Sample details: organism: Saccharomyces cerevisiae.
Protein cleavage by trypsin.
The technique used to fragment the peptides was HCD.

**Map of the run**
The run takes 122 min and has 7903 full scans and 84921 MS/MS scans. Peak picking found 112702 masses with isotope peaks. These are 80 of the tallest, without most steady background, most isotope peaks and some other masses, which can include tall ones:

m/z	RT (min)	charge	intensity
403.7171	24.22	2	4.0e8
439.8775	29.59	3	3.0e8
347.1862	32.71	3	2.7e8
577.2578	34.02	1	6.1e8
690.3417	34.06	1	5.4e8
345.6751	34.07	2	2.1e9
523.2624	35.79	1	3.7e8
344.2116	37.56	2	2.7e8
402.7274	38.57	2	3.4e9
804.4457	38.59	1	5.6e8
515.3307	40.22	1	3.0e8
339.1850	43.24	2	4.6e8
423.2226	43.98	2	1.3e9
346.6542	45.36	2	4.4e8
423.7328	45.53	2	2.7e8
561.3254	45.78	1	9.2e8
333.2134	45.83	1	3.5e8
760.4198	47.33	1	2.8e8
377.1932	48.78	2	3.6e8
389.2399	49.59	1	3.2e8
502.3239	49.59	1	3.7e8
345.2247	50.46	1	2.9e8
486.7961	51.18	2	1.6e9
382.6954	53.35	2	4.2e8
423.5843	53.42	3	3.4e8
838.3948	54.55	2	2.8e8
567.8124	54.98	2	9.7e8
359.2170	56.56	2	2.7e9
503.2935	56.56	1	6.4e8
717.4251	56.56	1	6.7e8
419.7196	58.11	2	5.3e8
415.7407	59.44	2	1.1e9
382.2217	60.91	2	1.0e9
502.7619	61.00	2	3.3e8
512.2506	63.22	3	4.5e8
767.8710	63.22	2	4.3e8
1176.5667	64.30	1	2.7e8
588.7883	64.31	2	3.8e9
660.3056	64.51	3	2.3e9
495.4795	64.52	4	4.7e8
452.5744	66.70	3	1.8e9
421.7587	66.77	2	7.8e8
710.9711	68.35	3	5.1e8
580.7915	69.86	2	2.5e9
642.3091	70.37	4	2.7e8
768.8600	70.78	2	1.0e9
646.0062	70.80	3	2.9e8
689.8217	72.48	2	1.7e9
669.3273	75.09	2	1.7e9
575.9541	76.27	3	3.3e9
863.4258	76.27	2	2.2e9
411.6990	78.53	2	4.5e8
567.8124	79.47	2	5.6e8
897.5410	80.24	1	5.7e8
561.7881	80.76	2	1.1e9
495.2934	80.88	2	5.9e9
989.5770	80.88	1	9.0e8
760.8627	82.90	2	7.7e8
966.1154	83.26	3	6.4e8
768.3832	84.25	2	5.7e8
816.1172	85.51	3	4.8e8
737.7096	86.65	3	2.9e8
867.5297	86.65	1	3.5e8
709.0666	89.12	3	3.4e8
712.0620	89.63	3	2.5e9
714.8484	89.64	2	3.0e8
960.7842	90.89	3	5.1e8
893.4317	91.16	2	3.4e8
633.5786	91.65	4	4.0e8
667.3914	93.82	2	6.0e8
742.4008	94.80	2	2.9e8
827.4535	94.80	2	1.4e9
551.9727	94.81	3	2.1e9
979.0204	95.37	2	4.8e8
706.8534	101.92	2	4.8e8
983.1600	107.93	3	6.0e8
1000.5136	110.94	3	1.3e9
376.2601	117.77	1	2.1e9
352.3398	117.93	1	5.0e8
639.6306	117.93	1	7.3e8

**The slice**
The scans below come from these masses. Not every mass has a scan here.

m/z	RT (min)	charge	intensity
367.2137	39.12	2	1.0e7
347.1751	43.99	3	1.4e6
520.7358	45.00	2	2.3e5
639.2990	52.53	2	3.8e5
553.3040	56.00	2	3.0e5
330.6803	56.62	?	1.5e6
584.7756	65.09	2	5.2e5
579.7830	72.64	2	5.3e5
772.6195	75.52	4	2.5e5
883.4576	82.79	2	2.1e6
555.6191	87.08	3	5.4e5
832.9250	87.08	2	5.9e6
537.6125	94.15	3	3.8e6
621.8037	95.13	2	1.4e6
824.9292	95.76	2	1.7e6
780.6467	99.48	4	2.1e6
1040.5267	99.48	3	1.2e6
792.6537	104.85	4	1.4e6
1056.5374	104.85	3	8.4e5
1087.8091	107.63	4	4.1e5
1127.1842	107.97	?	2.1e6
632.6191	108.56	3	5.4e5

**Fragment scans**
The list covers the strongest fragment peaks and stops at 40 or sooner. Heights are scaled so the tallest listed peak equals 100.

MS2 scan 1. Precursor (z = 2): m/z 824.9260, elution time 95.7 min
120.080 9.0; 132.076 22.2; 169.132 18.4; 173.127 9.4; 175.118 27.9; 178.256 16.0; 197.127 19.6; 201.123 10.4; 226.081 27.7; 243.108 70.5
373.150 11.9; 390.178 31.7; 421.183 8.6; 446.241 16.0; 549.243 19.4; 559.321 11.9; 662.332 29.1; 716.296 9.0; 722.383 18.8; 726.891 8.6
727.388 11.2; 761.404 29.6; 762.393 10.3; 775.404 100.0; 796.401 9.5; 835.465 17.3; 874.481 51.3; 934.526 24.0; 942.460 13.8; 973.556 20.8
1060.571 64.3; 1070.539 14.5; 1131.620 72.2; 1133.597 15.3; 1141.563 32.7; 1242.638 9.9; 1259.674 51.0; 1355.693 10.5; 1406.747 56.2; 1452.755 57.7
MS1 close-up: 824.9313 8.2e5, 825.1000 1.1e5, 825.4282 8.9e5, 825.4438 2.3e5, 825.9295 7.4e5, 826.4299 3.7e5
Proposed peptide: NQFQASVLVIQMDR
ID confidence: 99%
What each peak is:
120.080 9.0 <imm. F>; 132.076 22.2 <unassigned>; 169.132 18.4 <unassigned>; 173.127 9.4 <unassigned>; 175.118 27.9 <y1+>; 178.256 16.0 <unassigned>; 197.127 19.6 <unassigned>; 201.123 10.4 <unassigned>; 226.081 27.7 <b2-NH3+>; 243.108 70.5 <b2+>
373.150 11.9 <b3-NH3+>; 390.178 31.7 <b3+>; 421.183 8.6 <y3+>; 446.241 16.0 <unassigned>; 549.243 19.4 <y4+>; 559.321 11.9 <unassigned>; 662.332 29.1 <y5+>; 716.296 9.0 <unassigned>; 722.383 18.8 <unassigned>; 726.891 8.6 <unassigned>
727.388 11.2 <unassigned>; 761.404 29.6 <y6+>; 762.393 10.3 <unassigned>; 775.404 100.0 <unassigned>; 796.401 9.5 <unassigned>; 835.465 17.3 <unassigned>; 874.481 51.3 <y7+>; 934.526 24.0 <unassigned>; 942.460 13.8 <unassigned>; 973.556 20.8 <y8+>
1060.571 64.3 <y9+>; 1070.539 14.5 <unassigned>; 1131.620 72.2 <y10+>; 1133.597 15.3 <unassigned>; 1141.563 32.7 <unassigned>; 1242.638 9.9 <y11-NH3+>; 1259.674 51.0 <y11+>; 1355.693 10.5 <unassigned>; 1406.747 56.2 <y12+>; 1452.755 57.7 <unassigned>

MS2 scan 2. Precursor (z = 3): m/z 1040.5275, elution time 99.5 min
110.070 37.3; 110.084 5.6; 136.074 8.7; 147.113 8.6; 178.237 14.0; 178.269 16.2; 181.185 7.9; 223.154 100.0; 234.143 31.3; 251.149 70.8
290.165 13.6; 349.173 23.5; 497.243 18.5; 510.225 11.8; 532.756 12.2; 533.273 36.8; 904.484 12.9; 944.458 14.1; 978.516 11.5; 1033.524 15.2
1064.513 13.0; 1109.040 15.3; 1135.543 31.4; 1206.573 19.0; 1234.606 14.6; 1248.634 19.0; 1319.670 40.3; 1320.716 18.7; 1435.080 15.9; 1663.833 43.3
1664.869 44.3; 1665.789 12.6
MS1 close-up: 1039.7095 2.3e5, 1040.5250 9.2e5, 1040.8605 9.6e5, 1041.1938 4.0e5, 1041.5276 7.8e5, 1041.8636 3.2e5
Proposed peptide: HISGDGGLANAAAIAHPSFVSIEEIEAIDSK
ID confidence: 90%
What each peak is:
110.070 37.3 <imm. H>; 110.084 5.6 <unassigned>; 136.074 8.7 <unassigned>; 147.113 8.6 <y1+>; 178.237 14.0 <unassigned>; 178.269 16.2 <unassigned>; 181.185 7.9 <unassigned>; 223.154 100.0 <a2+>; 234.143 31.3 <y2+>; 251.149 70.8 <b2+>
290.165 13.6 <unassigned>; 349.173 23.5 <y3+>; 497.243 18.5 <b11++>; 510.225 11.8 <b5+>; 532.756 12.2 <b12++>; 533.273 36.8 <unassigned>; 904.484 12.9 <unassigned>; 944.458 14.1 <unassigned>; 978.516 11.5 <unassigned>; 1033.524 15.2 <y9+>
1064.513 13.0 <b12+>; 1109.040 15.3 <unassigned>; 1135.543 31.4 <b13+>; 1206.573 19.0 <unassigned>; 1234.606 14.6 <unassigned>; 1248.634 19.0 <b14+>; 1319.670 40.3 <b15+>; 1320.716 18.7 <unassigned>; 1435.080 15.9 <unassigned>; 1663.833 43.3 <y15+>
1664.869 44.3 <unassigned>; 1665.789 12.6 <unassigned>

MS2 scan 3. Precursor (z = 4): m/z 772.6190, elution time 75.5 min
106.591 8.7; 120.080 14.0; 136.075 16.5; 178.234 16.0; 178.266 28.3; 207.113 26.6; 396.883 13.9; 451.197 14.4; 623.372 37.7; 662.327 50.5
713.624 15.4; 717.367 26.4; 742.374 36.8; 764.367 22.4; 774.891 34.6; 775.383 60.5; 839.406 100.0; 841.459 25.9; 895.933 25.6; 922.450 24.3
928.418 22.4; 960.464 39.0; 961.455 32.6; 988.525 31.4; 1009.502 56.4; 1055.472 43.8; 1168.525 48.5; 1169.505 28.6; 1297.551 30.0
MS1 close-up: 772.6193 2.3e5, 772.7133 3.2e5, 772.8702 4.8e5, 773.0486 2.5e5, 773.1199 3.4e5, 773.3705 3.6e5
Proposed peptide: LRAPGQPGHYIDQDELEIDEDEYKEK
ID confidence: 90%
What each peak is:
106.591 8.7 <unassigned>; 120.080 14.0 <unassigned>; 136.075 16.5 <imm. Y>; 178.234 16.0 <unassigned>; 178.266 28.3 <unassigned>; 207.113 26.6 <unassigned>; 396.883 13.9 <unassigned>; 451.197 14.4 <unassigned>; 623.372 37.7 <b6+>; 662.327 50.5 <unassigned>
713.624 15.4 <unassigned>; 717.367 26.4 <b13++>; 742.374 36.8 <unassigned>; 764.367 22.4 <unassigned>; 774.891 34.6 <b14++>; 775.383 60.5 <unassigned>; 839.406 100.0 <b15++>; 841.459 25.9 <unassigned>; 895.933 25.6 <b16++>; 922.450 24.3 <unassigned>
928.418 22.4 <unassigned>; 960.464 39.0 <b17++>; 961.455 32.6 <unassigned>; 988.525 31.4 <unassigned>; 1009.502 56.4 <unassigned>; 1055.472 43.8 <y8+>; 1168.525 48.5 <y9+>; 1169.505 28.6 <unassigned>; 1297.551 30.0 <unassigned>

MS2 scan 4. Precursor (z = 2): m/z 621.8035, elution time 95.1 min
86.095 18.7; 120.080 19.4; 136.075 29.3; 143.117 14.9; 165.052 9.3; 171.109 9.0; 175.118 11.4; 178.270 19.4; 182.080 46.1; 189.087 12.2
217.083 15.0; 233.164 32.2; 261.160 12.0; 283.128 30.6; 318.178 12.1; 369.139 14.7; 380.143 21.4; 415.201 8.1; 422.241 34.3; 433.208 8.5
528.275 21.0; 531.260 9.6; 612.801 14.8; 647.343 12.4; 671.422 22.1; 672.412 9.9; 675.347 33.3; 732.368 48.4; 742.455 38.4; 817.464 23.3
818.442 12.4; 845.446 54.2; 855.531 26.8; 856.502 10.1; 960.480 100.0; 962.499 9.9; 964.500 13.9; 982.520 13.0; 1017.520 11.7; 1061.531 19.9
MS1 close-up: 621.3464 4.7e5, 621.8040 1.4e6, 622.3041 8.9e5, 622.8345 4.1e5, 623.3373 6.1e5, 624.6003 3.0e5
Proposed peptide: REEIFGLDTY
ID confidence: 99%
What each peak is:
86.095 18.7 <imm. L/I>; 120.080 19.4 <imm. F>; 136.075 29.3 <imm. Y>; 143.117 14.9 <unassigned>; 165.052 9.3 <unassigned>; 171.109 9.0 <unassigned>; 175.118 11.4 <unassigned>; 178.270 19.4 <unassigned>; 182.080 46.1 <y1+>; 189.087 12.2 <int DT-CO>
217.083 15.0 <int DT>; 233.164 32.2 <int IF-CO>; 261.160 12.0 <int IF>; 283.128 30.6 <y2+>; 318.178 12.1 <int IFG>; 369.139 14.7 <unassigned>; 380.143 21.4 <y3-H2O+>; 415.201 8.1 <b3+>; 422.241 34.3 <unassigned>; 433.208 8.5 <int FGLD>
528.275 21.0 <b4+>; 531.260 9.6 <b9++>; 612.801 14.8 <parent-H2O++>; 647.343 12.4 <unassigned>; 671.422 22.1 <unassigned>; 672.412 9.9 <unassigned>; 675.347 33.3 <b5+>; 732.368 48.4 <b6+>; 742.455 38.4 <unassigned>; 817.464 23.3 <unassigned>
818.442 12.4 <unassigned>; 845.446 54.2 <b7+>; 855.531 26.8 <unassigned>; 856.502 10.1 <unassigned>; 960.480 100.0 <b8+>; 962.499 9.9 <unassigned>; 964.500 13.9 <unassigned>; 982.520 13.0 <unassigned>; 1017.520 11.7 <unassigned>; 1061.531 19.9 <b9+>

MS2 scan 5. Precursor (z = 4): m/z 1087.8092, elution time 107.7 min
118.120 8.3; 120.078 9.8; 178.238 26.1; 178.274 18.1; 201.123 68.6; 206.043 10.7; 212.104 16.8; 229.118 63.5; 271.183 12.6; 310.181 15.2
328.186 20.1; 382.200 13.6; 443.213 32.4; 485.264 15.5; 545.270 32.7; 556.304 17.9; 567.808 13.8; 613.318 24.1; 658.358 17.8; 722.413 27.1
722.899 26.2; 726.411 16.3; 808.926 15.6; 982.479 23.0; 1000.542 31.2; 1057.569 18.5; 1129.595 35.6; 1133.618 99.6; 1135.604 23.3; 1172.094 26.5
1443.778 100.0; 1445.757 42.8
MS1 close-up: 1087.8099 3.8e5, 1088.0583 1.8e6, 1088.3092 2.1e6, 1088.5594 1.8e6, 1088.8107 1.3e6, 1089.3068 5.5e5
Proposed peptide: DLVDLGIWDEGM[Oxidation]KQYLITQN[Deamidated]GSIQGLPNVPQELKDLYK
ID confidence: 70%
Other possibilities: DLVDLGIWDEGM[Oxidation]KQYLITQNGSIQ[Deamidated]GLPNVPQELKDLYK, 10%; another sequence or form, 20%
What each peak is (top candidate):
118.120 8.3 <unassigned>; 120.078 9.8 <unassigned>; 178.238 26.1 <unassigned>; 178.274 18.1 <unassigned>; 201.123 68.6 <a2+>; 206.043 10.7 <unassigned>; 212.104 16.8 <int PN>; 229.118 63.5 <b2+>; 271.183 12.6 <unassigned>; 310.181 15.2 <unassigned>
328.186 20.1 <b3+>; 382.200 13.6 <unassigned>; 443.213 32.4 <b4+>; 485.264 15.5 <unassigned>; 545.270 32.7 <unassigned>; 556.304 17.9 <b5+>; 567.808 13.8 <unassigned>; 613.318 24.1 <b6+>; 658.358 17.8 <unassigned>; 722.413 27.1 <unassigned>
722.899 26.2 <unassigned>; 726.411 16.3 <b7+>; 808.926 15.6 <unassigned>; 982.479 23.0 <unassigned>; 1000.542 31.2 <unassigned>; 1057.569 18.5 <y19++>; 1129.595 35.6 <unassigned>; 1133.618 99.6 <y9+>; 1135.604 23.3 <unassigned>; 1172.094 26.5 <y21++>
1443.778 100.0 <y12+>; 1445.757 42.8 <unassigned>

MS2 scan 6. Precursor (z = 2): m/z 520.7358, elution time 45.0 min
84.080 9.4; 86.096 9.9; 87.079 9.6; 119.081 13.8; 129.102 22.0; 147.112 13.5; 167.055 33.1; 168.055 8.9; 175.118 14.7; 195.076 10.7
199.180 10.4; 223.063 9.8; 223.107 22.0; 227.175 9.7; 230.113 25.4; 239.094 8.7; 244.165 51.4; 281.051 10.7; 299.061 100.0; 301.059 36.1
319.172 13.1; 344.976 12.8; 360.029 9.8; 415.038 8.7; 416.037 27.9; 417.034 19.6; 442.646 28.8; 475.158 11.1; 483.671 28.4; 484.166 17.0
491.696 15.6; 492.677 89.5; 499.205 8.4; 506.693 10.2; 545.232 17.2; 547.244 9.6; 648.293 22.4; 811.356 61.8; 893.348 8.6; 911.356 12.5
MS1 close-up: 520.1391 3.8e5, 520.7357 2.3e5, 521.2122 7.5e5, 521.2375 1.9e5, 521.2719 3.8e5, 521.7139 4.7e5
Proposed peptide: TQYTDEAGR
ID confidence: 99%
What each peak is:
84.080 9.4 <unassigned>; 86.096 9.9 <unassigned>; 87.079 9.6 <unassigned>; 119.081 13.8 <unassigned>; 129.102 22.0 <unassigned>; 147.112 13.5 <unassigned>; 167.055 33.1 <unassigned>; 168.055 8.9 <unassigned>; 175.118 14.7 <y1+>; 195.076 10.7 <unassigned>
199.180 10.4 <unassigned>; 223.063 9.8 <unassigned>; 223.107 22.0 <unassigned>; 227.175 9.7 <unassigned>; 230.113 25.4 <b2+>; 239.094 8.7 <unassigned>; 244.165 51.4 <unassigned>; 281.051 10.7 <unassigned>; 299.061 100.0 <unassigned>; 301.059 36.1 <unassigned>
319.172 13.1 <unassigned>; 344.976 12.8 <unassigned>; 360.029 9.8 <unassigned>; 415.038 8.7 <unassigned>; 416.037 27.9 <unassigned>; 417.034 19.6 <unassigned>; 442.646 28.8 <unassigned>; 475.158 11.1 <unassigned>; 483.671 28.4 <unassigned>; 484.166 17.0 <unassigned>
491.696 15.6 <unassigned>; 492.677 89.5 <unassigned>; 499.205 8.4 <unassigned>; 506.693 10.2 <unassigned>; 545.232 17.2 <unassigned>; 547.244 9.6 <y5+>; 648.293 22.4 <y6+>; 811.356 61.8 <y7+>; 893.348 8.6 <unassigned>; 911.356 12.5 <unassigned>

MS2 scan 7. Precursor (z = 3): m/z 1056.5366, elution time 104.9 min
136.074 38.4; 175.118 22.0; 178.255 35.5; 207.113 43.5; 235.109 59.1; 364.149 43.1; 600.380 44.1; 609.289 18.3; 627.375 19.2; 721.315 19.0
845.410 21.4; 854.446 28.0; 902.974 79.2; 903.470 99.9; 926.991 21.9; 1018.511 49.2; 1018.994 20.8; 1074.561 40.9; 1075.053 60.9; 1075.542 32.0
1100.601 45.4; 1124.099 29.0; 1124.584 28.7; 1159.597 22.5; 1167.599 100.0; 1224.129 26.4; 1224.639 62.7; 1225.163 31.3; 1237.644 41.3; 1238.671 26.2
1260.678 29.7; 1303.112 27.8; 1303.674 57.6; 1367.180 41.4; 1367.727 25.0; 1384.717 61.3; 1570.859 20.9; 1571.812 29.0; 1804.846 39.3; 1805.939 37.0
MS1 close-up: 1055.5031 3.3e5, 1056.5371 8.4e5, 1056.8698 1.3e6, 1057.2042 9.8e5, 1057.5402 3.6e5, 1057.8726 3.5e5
Proposed peptide: YAEAGASAISVLTEPHWFHGSLQDLVNVR
ID confidence: 90%
What each peak is:
136.074 38.4 <imm. Y>; 175.118 22.0 <y1+>; 178.255 35.5 <unassigned>; 207.113 43.5 <a2+>; 235.109 59.1 <b2+>; 364.149 43.1 <b3+>; 600.380 44.1 <y5+>; 609.289 18.3 <unassigned>; 627.375 19.2 <unassigned>; 721.315 19.0 <b8+>
845.410 21.4 <unassigned>; 854.446 28.0 <y14++>; 902.974 79.2 <y15++>; 903.470 99.9 <y15++ isotope>; 926.991 21.9 <unassigned>; 1018.511 49.2 <unassigned>; 1018.994 20.8 <unassigned>; 1074.561 40.9 <y18++>; 1075.053 60.9 <y18++ isotope>; 1075.542 32.0 <unassigned>
1100.601 45.4 <y10+>; 1124.099 29.0 <y19++>; 1124.584 28.7 <unassigned>; 1159.597 22.5 <unassigned>; 1167.599 100.0 <y20++>; 1224.129 26.4 <y21++>; 1224.639 62.7 <y21++ isotope>; 1225.163 31.3 <unassigned>; 1237.644 41.3 <y11+>; 1238.671 26.2 <unassigned>
1260.678 29.7 <unassigned>; 1303.112 27.8 <unassigned>; 1303.674 57.6 <unassigned>; 1367.180 41.4 <unassigned>; 1367.727 25.0 <y12-NH3+>; 1384.717 61.3 <y12+>; 1570.859 20.9 <unassigned>; 1571.812 29.0 <unassigned>; 1804.846 39.3 <unassigned>; 1805.939 37.0 <unassigned>

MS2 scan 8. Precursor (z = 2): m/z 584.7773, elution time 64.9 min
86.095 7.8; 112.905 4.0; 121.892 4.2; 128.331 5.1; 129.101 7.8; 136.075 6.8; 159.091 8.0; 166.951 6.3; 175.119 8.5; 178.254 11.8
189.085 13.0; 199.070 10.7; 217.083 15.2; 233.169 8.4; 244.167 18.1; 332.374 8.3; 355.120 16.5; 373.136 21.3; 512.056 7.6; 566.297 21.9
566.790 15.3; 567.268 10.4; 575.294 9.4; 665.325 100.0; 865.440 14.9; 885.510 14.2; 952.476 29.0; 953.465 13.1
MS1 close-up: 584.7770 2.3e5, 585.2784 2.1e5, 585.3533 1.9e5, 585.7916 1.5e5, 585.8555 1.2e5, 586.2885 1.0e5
Proposed peptide: DTSSLPEYTR
ID confidence: 90%
What each peak is:
86.095 7.8 <imm. L/I>; 112.905 4.0 <unassigned>; 121.892 4.2 <unassigned>; 128.331 5.1 <unassigned>; 129.101 7.8 <unassigned>; 136.075 6.8 <imm. Y>; 159.091 8.0 <unassigned>; 166.951 6.3 <unassigned>; 175.119 8.5 <y1+>; 178.254 11.8 <unassigned>
189.085 13.0 <a2+>; 199.070 10.7 <b2-H2O+>; 217.083 15.2 <b2+>; 233.169 8.4 <unassigned>; 244.167 18.1 <unassigned>; 332.374 8.3 <unassigned>; 355.120 16.5 <unassigned>; 373.136 21.3 <b4-H2O+>; 512.056 7.6 <unassigned>; 566.297 21.9 <unassigned>
566.790 15.3 <unassigned>; 567.268 10.4 <unassigned>; 575.294 9.4 <unassigned>; 665.325 100.0 <y5+>; 865.440 14.9 <y7+>; 885.510 14.2 <unassigned>; 952.476 29.0 <y8+>; 953.465 13.1 <unassigned>

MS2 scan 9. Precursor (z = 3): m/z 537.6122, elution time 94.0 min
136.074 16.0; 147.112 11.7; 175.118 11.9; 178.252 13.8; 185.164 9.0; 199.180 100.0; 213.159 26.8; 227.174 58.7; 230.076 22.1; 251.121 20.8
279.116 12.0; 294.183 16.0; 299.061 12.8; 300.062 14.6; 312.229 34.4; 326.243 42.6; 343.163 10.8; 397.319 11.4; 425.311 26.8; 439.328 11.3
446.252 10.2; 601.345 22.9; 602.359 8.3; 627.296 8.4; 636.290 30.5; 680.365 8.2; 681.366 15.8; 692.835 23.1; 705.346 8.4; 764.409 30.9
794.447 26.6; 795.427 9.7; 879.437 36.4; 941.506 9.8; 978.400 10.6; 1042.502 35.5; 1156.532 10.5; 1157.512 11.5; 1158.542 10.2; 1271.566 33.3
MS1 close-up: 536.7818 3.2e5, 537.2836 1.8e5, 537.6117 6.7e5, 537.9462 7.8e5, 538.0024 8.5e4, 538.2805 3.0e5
Proposed peptide: ILLNN[Deamidated]YDYGHLFK
ID confidence: 50%
Other possibilities: ILLN[Deamidated]NYDYGHLFK, 50%
What each peak is (top candidate):
136.074 16.0 <imm. Y>; 147.112 11.7 <y1+>; 175.118 11.9 <unassigned>; 178.252 13.8 <unassigned>; 185.164 9.0 <unassigned>; 199.180 100.0 <a2+>; 213.159 26.8 <unassigned>; 227.174 58.7 <b2+>; 230.076 22.1 <int NN[Deamidated]>; 251.121 20.8 <unassigned>
279.116 12.0 <unassigned>; 294.183 16.0 <y2+>; 299.061 12.8 <unassigned>; 300.062 14.6 <unassigned>; 312.229 34.4 <unassigned>; 326.243 42.6 <unassigned>; 343.163 10.8 <int LNN[Deamidated]>; 397.319 11.4 <unassigned>; 425.311 26.8 <unassigned>; 439.328 11.3 <unassigned>
446.252 10.2 <unassigned>; 601.345 22.9 <y5+>; 602.359 8.3 <unassigned>; 627.296 8.4 <unassigned>; 636.290 30.5 <y10++>; 680.365 8.2 <unassigned>; 681.366 15.8 <unassigned>; 692.835 23.1 <y11++>; 705.346 8.4 <unassigned>; 764.409 30.9 <y6+>
794.447 26.6 <unassigned>; 795.427 9.7 <unassigned>; 879.437 36.4 <y7+>; 941.506 9.8 <unassigned>; 978.400 10.6 <unassigned>; 1042.502 35.5 <y8+>; 1156.532 10.5 <unassigned>; 1157.512 11.5 <y9+>; 1158.542 10.2 <unassigned>; 1271.566 33.3 <y10+>

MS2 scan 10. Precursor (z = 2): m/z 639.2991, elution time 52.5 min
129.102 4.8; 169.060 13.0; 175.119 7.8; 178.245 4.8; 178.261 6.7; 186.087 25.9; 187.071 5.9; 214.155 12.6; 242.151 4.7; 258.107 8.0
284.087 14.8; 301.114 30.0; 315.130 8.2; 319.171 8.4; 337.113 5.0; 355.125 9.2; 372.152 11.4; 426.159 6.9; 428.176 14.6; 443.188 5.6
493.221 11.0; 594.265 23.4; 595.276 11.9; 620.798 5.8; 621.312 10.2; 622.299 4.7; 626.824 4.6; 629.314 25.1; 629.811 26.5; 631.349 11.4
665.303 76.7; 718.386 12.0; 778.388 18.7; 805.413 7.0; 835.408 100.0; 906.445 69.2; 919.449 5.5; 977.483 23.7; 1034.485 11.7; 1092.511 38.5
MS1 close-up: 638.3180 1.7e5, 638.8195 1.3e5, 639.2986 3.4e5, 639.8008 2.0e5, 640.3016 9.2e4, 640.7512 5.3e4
Proposed peptide: GQDAAGIATC[+71.0371]GSR
ID confidence: 90%
What each peak is:
129.102 4.8 <unassigned>; 169.060 13.0 <b2-NH3+>; 175.119 7.8 <y1+>; 178.245 4.8 <unassigned>; 178.261 6.7 <unassigned>; 186.087 25.9 <b2+>; 187.071 5.9 <int DA>; 214.155 12.6 <unassigned>; 242.151 4.7 <unassigned>; 258.107 8.0 <int DAA>
284.087 14.8 <b3-NH3+>; 301.114 30.0 <b3+>; 315.130 8.2 <int QDA>; 319.171 8.4 <y3+>; 337.113 5.0 <unassigned>; 355.125 9.2 <b4-NH3+>; 372.152 11.4 <b4+>; 426.159 6.9 <b5-NH3+>; 428.176 14.6 <unassigned>; 443.188 5.6 <b5+>
493.221 11.0 <y4+>; 594.265 23.4 <y5+>; 595.276 11.9 <unassigned>; 620.798 5.8 <unassigned>; 621.312 10.2 <unassigned>; 622.299 4.7 <unassigned>; 626.824 4.6 <unassigned>; 629.314 25.1 <unassigned>; 629.811 26.5 <unassigned>; 631.349 11.4 <unassigned>
665.303 76.7 <y6+>; 718.386 12.0 <unassigned>; 778.388 18.7 <y7+>; 805.413 7.0 <unassigned>; 835.408 100.0 <y8+>; 906.445 69.2 <y9+>; 919.449 5.5 <unassigned>; 977.483 23.7 <y10+>; 1034.485 11.7 <unassigned>; 1092.511 38.5 <y11+>
Probable second peptide in the scan: QLDNSSGTGQLR/2 at m/z 638.32, with b2+ 242.151, y6+ 631.349, y7+ 718.386, y8+ 805.413, y10+ 1034.485

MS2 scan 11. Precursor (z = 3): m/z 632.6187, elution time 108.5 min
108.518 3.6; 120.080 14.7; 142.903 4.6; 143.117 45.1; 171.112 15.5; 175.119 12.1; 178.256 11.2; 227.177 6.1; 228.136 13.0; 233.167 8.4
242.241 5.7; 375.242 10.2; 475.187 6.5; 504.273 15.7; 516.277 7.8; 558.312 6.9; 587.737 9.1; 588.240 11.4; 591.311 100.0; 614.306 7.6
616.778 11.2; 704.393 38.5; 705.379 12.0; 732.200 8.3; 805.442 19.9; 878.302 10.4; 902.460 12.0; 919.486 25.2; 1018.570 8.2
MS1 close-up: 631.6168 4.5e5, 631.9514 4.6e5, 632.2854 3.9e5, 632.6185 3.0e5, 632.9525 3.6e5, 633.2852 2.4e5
Proposed peptide: unassigned

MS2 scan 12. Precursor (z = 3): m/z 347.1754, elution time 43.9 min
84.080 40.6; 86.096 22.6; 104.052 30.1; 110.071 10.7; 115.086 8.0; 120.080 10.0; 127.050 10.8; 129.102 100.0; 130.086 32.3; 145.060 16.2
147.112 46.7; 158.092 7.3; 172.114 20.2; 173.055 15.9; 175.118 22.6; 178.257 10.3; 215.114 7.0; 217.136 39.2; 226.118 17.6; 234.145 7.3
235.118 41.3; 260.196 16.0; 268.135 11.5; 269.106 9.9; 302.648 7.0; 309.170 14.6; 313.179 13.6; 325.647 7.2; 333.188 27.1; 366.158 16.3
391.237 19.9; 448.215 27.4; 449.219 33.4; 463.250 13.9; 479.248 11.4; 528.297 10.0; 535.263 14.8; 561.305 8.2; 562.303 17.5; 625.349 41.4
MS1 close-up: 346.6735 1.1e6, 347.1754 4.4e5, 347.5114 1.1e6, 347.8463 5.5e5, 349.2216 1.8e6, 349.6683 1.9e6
Proposed peptide: not identified

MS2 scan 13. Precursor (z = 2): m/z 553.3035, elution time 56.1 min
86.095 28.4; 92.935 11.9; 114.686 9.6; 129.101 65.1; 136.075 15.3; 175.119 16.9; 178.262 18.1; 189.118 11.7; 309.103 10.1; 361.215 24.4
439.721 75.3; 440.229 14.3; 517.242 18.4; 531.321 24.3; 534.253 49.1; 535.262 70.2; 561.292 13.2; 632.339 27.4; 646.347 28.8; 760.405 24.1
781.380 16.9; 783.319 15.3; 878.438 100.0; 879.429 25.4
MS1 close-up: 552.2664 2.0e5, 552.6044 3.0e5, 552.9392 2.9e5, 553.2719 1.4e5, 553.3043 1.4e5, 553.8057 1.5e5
Proposed peptide: KVPGYGESIR
ID confidence: 90%
What each peak is:
86.095 28.4 <imm. L/I>; 92.935 11.9 <unassigned>; 114.686 9.6 <unassigned>; 129.101 65.1 <unassigned>; 136.075 15.3 <imm. Y>; 175.119 16.9 <y1+>; 178.262 18.1 <unassigned>; 189.118 11.7 <unassigned>; 309.103 10.1 <unassigned>; 361.215 24.4 <unassigned>
439.721 75.3 <y8++>; 440.229 14.3 <unassigned>; 517.242 18.4 <unassigned>; 531.321 24.3 <unassigned>; 534.253 49.1 <unassigned>; 535.262 70.2 <unassigned>; 561.292 13.2 <y5+>; 632.339 27.4 <unassigned>; 646.347 28.8 <unassigned>; 760.405 24.1 <unassigned>
781.380 16.9 <y7+>; 783.319 15.3 <unassigned>; 878.438 100.0 <y8+>; 879.429 25.4 <unassigned>

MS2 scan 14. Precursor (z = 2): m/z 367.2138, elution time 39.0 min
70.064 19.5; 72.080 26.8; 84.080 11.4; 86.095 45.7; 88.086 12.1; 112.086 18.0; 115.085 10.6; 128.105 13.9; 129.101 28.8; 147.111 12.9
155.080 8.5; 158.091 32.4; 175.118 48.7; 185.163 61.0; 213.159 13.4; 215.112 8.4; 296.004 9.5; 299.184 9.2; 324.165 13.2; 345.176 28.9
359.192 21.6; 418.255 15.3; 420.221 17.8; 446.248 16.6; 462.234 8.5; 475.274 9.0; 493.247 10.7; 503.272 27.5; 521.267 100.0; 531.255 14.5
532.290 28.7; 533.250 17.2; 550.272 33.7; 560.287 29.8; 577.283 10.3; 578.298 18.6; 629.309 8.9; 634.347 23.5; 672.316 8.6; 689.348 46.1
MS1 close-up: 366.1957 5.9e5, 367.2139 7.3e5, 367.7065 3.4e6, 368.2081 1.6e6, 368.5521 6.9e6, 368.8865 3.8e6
Proposed peptide: none found

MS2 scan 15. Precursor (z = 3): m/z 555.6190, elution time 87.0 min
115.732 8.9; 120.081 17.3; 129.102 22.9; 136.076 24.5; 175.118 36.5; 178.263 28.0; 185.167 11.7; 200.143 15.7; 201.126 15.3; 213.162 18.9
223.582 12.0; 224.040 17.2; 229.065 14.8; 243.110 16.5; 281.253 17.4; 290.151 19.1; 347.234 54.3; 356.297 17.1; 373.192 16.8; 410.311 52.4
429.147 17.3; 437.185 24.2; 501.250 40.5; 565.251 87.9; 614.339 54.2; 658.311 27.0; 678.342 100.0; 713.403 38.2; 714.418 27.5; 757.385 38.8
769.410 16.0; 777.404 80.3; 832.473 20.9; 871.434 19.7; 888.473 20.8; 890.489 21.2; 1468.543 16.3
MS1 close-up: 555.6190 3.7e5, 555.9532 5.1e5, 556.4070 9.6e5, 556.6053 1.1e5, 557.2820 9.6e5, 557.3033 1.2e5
Against scan 1, this peptide measures about 16.00 Da heavier. Recurring here: scan 1's b2+ and y1+. Shifted by that mass: that scan's y3+ to 437.185, y4+ to 565.251, y5+ to 678.342, y6+ to 777.404, y7+ to 890.489.
Proposed peptide: NQFQASVLVIQM[Oxidation]DR
ID confidence: 90%
What each peak is:
115.732 8.9 <unassigned>; 120.081 17.3 <imm. F>; 129.102 22.9 <unassigned>; 136.076 24.5 <unassigned>; 175.118 36.5 <y1+>; 178.263 28.0 <unassigned>; 185.167 11.7 <unassigned>; 200.143 15.7 <unassigned>; 201.126 15.3 <unassigned>; 213.162 18.9 <unassigned>
223.582 12.0 <unassigned>; 224.040 17.2 <unassigned>; 229.065 14.8 <unassigned>; 243.110 16.5 <b2+>; 281.253 17.4 <unassigned>; 290.151 19.1 <y2+>; 347.234 54.3 <unassigned>; 356.297 17.1 <unassigned>; 373.192 16.8 <unassigned>; 410.311 52.4 <unassigned>
429.147 17.3 <unassigned>; 437.185 24.2 <y3+>; 501.250 40.5 <y4-CH4SO+>; 565.251 87.9 <y4+>; 614.339 54.2 <y5-CH4SO+>; 658.311 27.0 <b6-H2O+>; 678.342 100.0 <y5+>; 713.403 38.2 <y6-CH4SO+>; 714.418 27.5 <unassigned>; 757.385 38.8 <b7-H2O+>
769.410 16.0 <unassigned>; 777.404 80.3 <y6+>; 832.473 20.9 <unassigned>; 871.434 19.7 <b8-NH3+>; 888.473 20.8 <b8+>; 890.489 21.2 <y7+>; 1468.543 16.3 <unassigned>

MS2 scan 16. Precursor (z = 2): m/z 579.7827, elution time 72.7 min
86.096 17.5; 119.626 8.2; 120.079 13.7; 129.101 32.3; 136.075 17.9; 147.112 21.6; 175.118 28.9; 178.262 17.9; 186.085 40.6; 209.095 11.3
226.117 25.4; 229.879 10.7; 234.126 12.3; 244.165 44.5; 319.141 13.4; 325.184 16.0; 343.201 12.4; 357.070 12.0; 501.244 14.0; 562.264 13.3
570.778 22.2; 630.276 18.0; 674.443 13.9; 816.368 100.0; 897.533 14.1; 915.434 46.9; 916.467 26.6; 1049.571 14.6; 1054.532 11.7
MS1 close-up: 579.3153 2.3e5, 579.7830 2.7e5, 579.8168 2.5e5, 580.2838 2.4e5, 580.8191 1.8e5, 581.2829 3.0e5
Proposed peptide: DKVWEYYR
ID confidence: 99%
What each peak is:
86.096 17.5 <unassigned>; 119.626 8.2 <unassigned>; 120.079 13.7 <unassigned>; 129.101 32.3 <unassigned>; 136.075 17.9 <imm. Y>; 147.112 21.6 <unassigned>; 175.118 28.9 <y1+>; 178.262 17.9 <unassigned>; 186.085 40.6 <unassigned>; 209.095 11.3 <unassigned>
226.117 25.4 <b2-H2O+>; 229.879 10.7 <unassigned>; 234.126 12.3 <unassigned>; 244.165 44.5 <unassigned>; 319.141 13.4 <unassigned>; 325.184 16.0 <b3-H2O+>; 343.201 12.4 <unassigned>; 357.070 12.0 <unassigned>; 501.244 14.0 <y3+>; 562.264 13.3 <unassigned>
570.778 22.2 <parent-H2O++>; 630.276 18.0 <unassigned>; 674.443 13.9 <unassigned>; 816.368 100.0 <y5+>; 897.533 14.1 <unassigned>; 915.434 46.9 <y6+>; 916.467 26.6 <unassigned>; 1049.571 14.6 <unassigned>; 1054.532 11.7 <unassigned>

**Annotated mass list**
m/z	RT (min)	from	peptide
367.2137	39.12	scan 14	unlabelled
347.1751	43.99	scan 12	unlabelled
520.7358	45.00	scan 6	TQYTDEAGR
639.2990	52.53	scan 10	GQDAAGIATC[+71.0371]GSR
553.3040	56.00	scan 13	KVPGYGESIR
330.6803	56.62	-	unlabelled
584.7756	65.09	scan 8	DTSSLPEYTR
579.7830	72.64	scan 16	DKVWEYYR
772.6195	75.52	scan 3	LRAPGQPGHYIDQDELEIDEDEYKEK
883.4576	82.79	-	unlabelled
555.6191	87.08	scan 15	NQFQASVLVIQM[Oxidation]DR
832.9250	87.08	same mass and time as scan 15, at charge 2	NQFQASVLVIQM[Oxidation]DR
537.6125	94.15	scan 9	ILLNN[Deamidated]YDYGHLFK (site uncertain)
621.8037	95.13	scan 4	REEIFGLDTY
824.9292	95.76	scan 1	NQFQASVLVIQMDR
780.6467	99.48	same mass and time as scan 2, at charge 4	HISGDGGLANAAAIAHPSFVSIEEIEAIDSK
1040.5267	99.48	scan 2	HISGDGGLANAAAIAHPSFVSIEEIEAIDSK
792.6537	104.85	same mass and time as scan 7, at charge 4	YAEAGASAISVLTEPHWFHGSLQDLVNVR
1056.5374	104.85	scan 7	YAEAGASAISVLTEPHWFHGSLQDLVNVR
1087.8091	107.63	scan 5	DLVDLGIWDEGM[Oxidation]KQYLITQN[Deamidated]GSIQGLPNVPQELKDLYK (uncertain)
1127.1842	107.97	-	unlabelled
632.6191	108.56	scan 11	unlabelled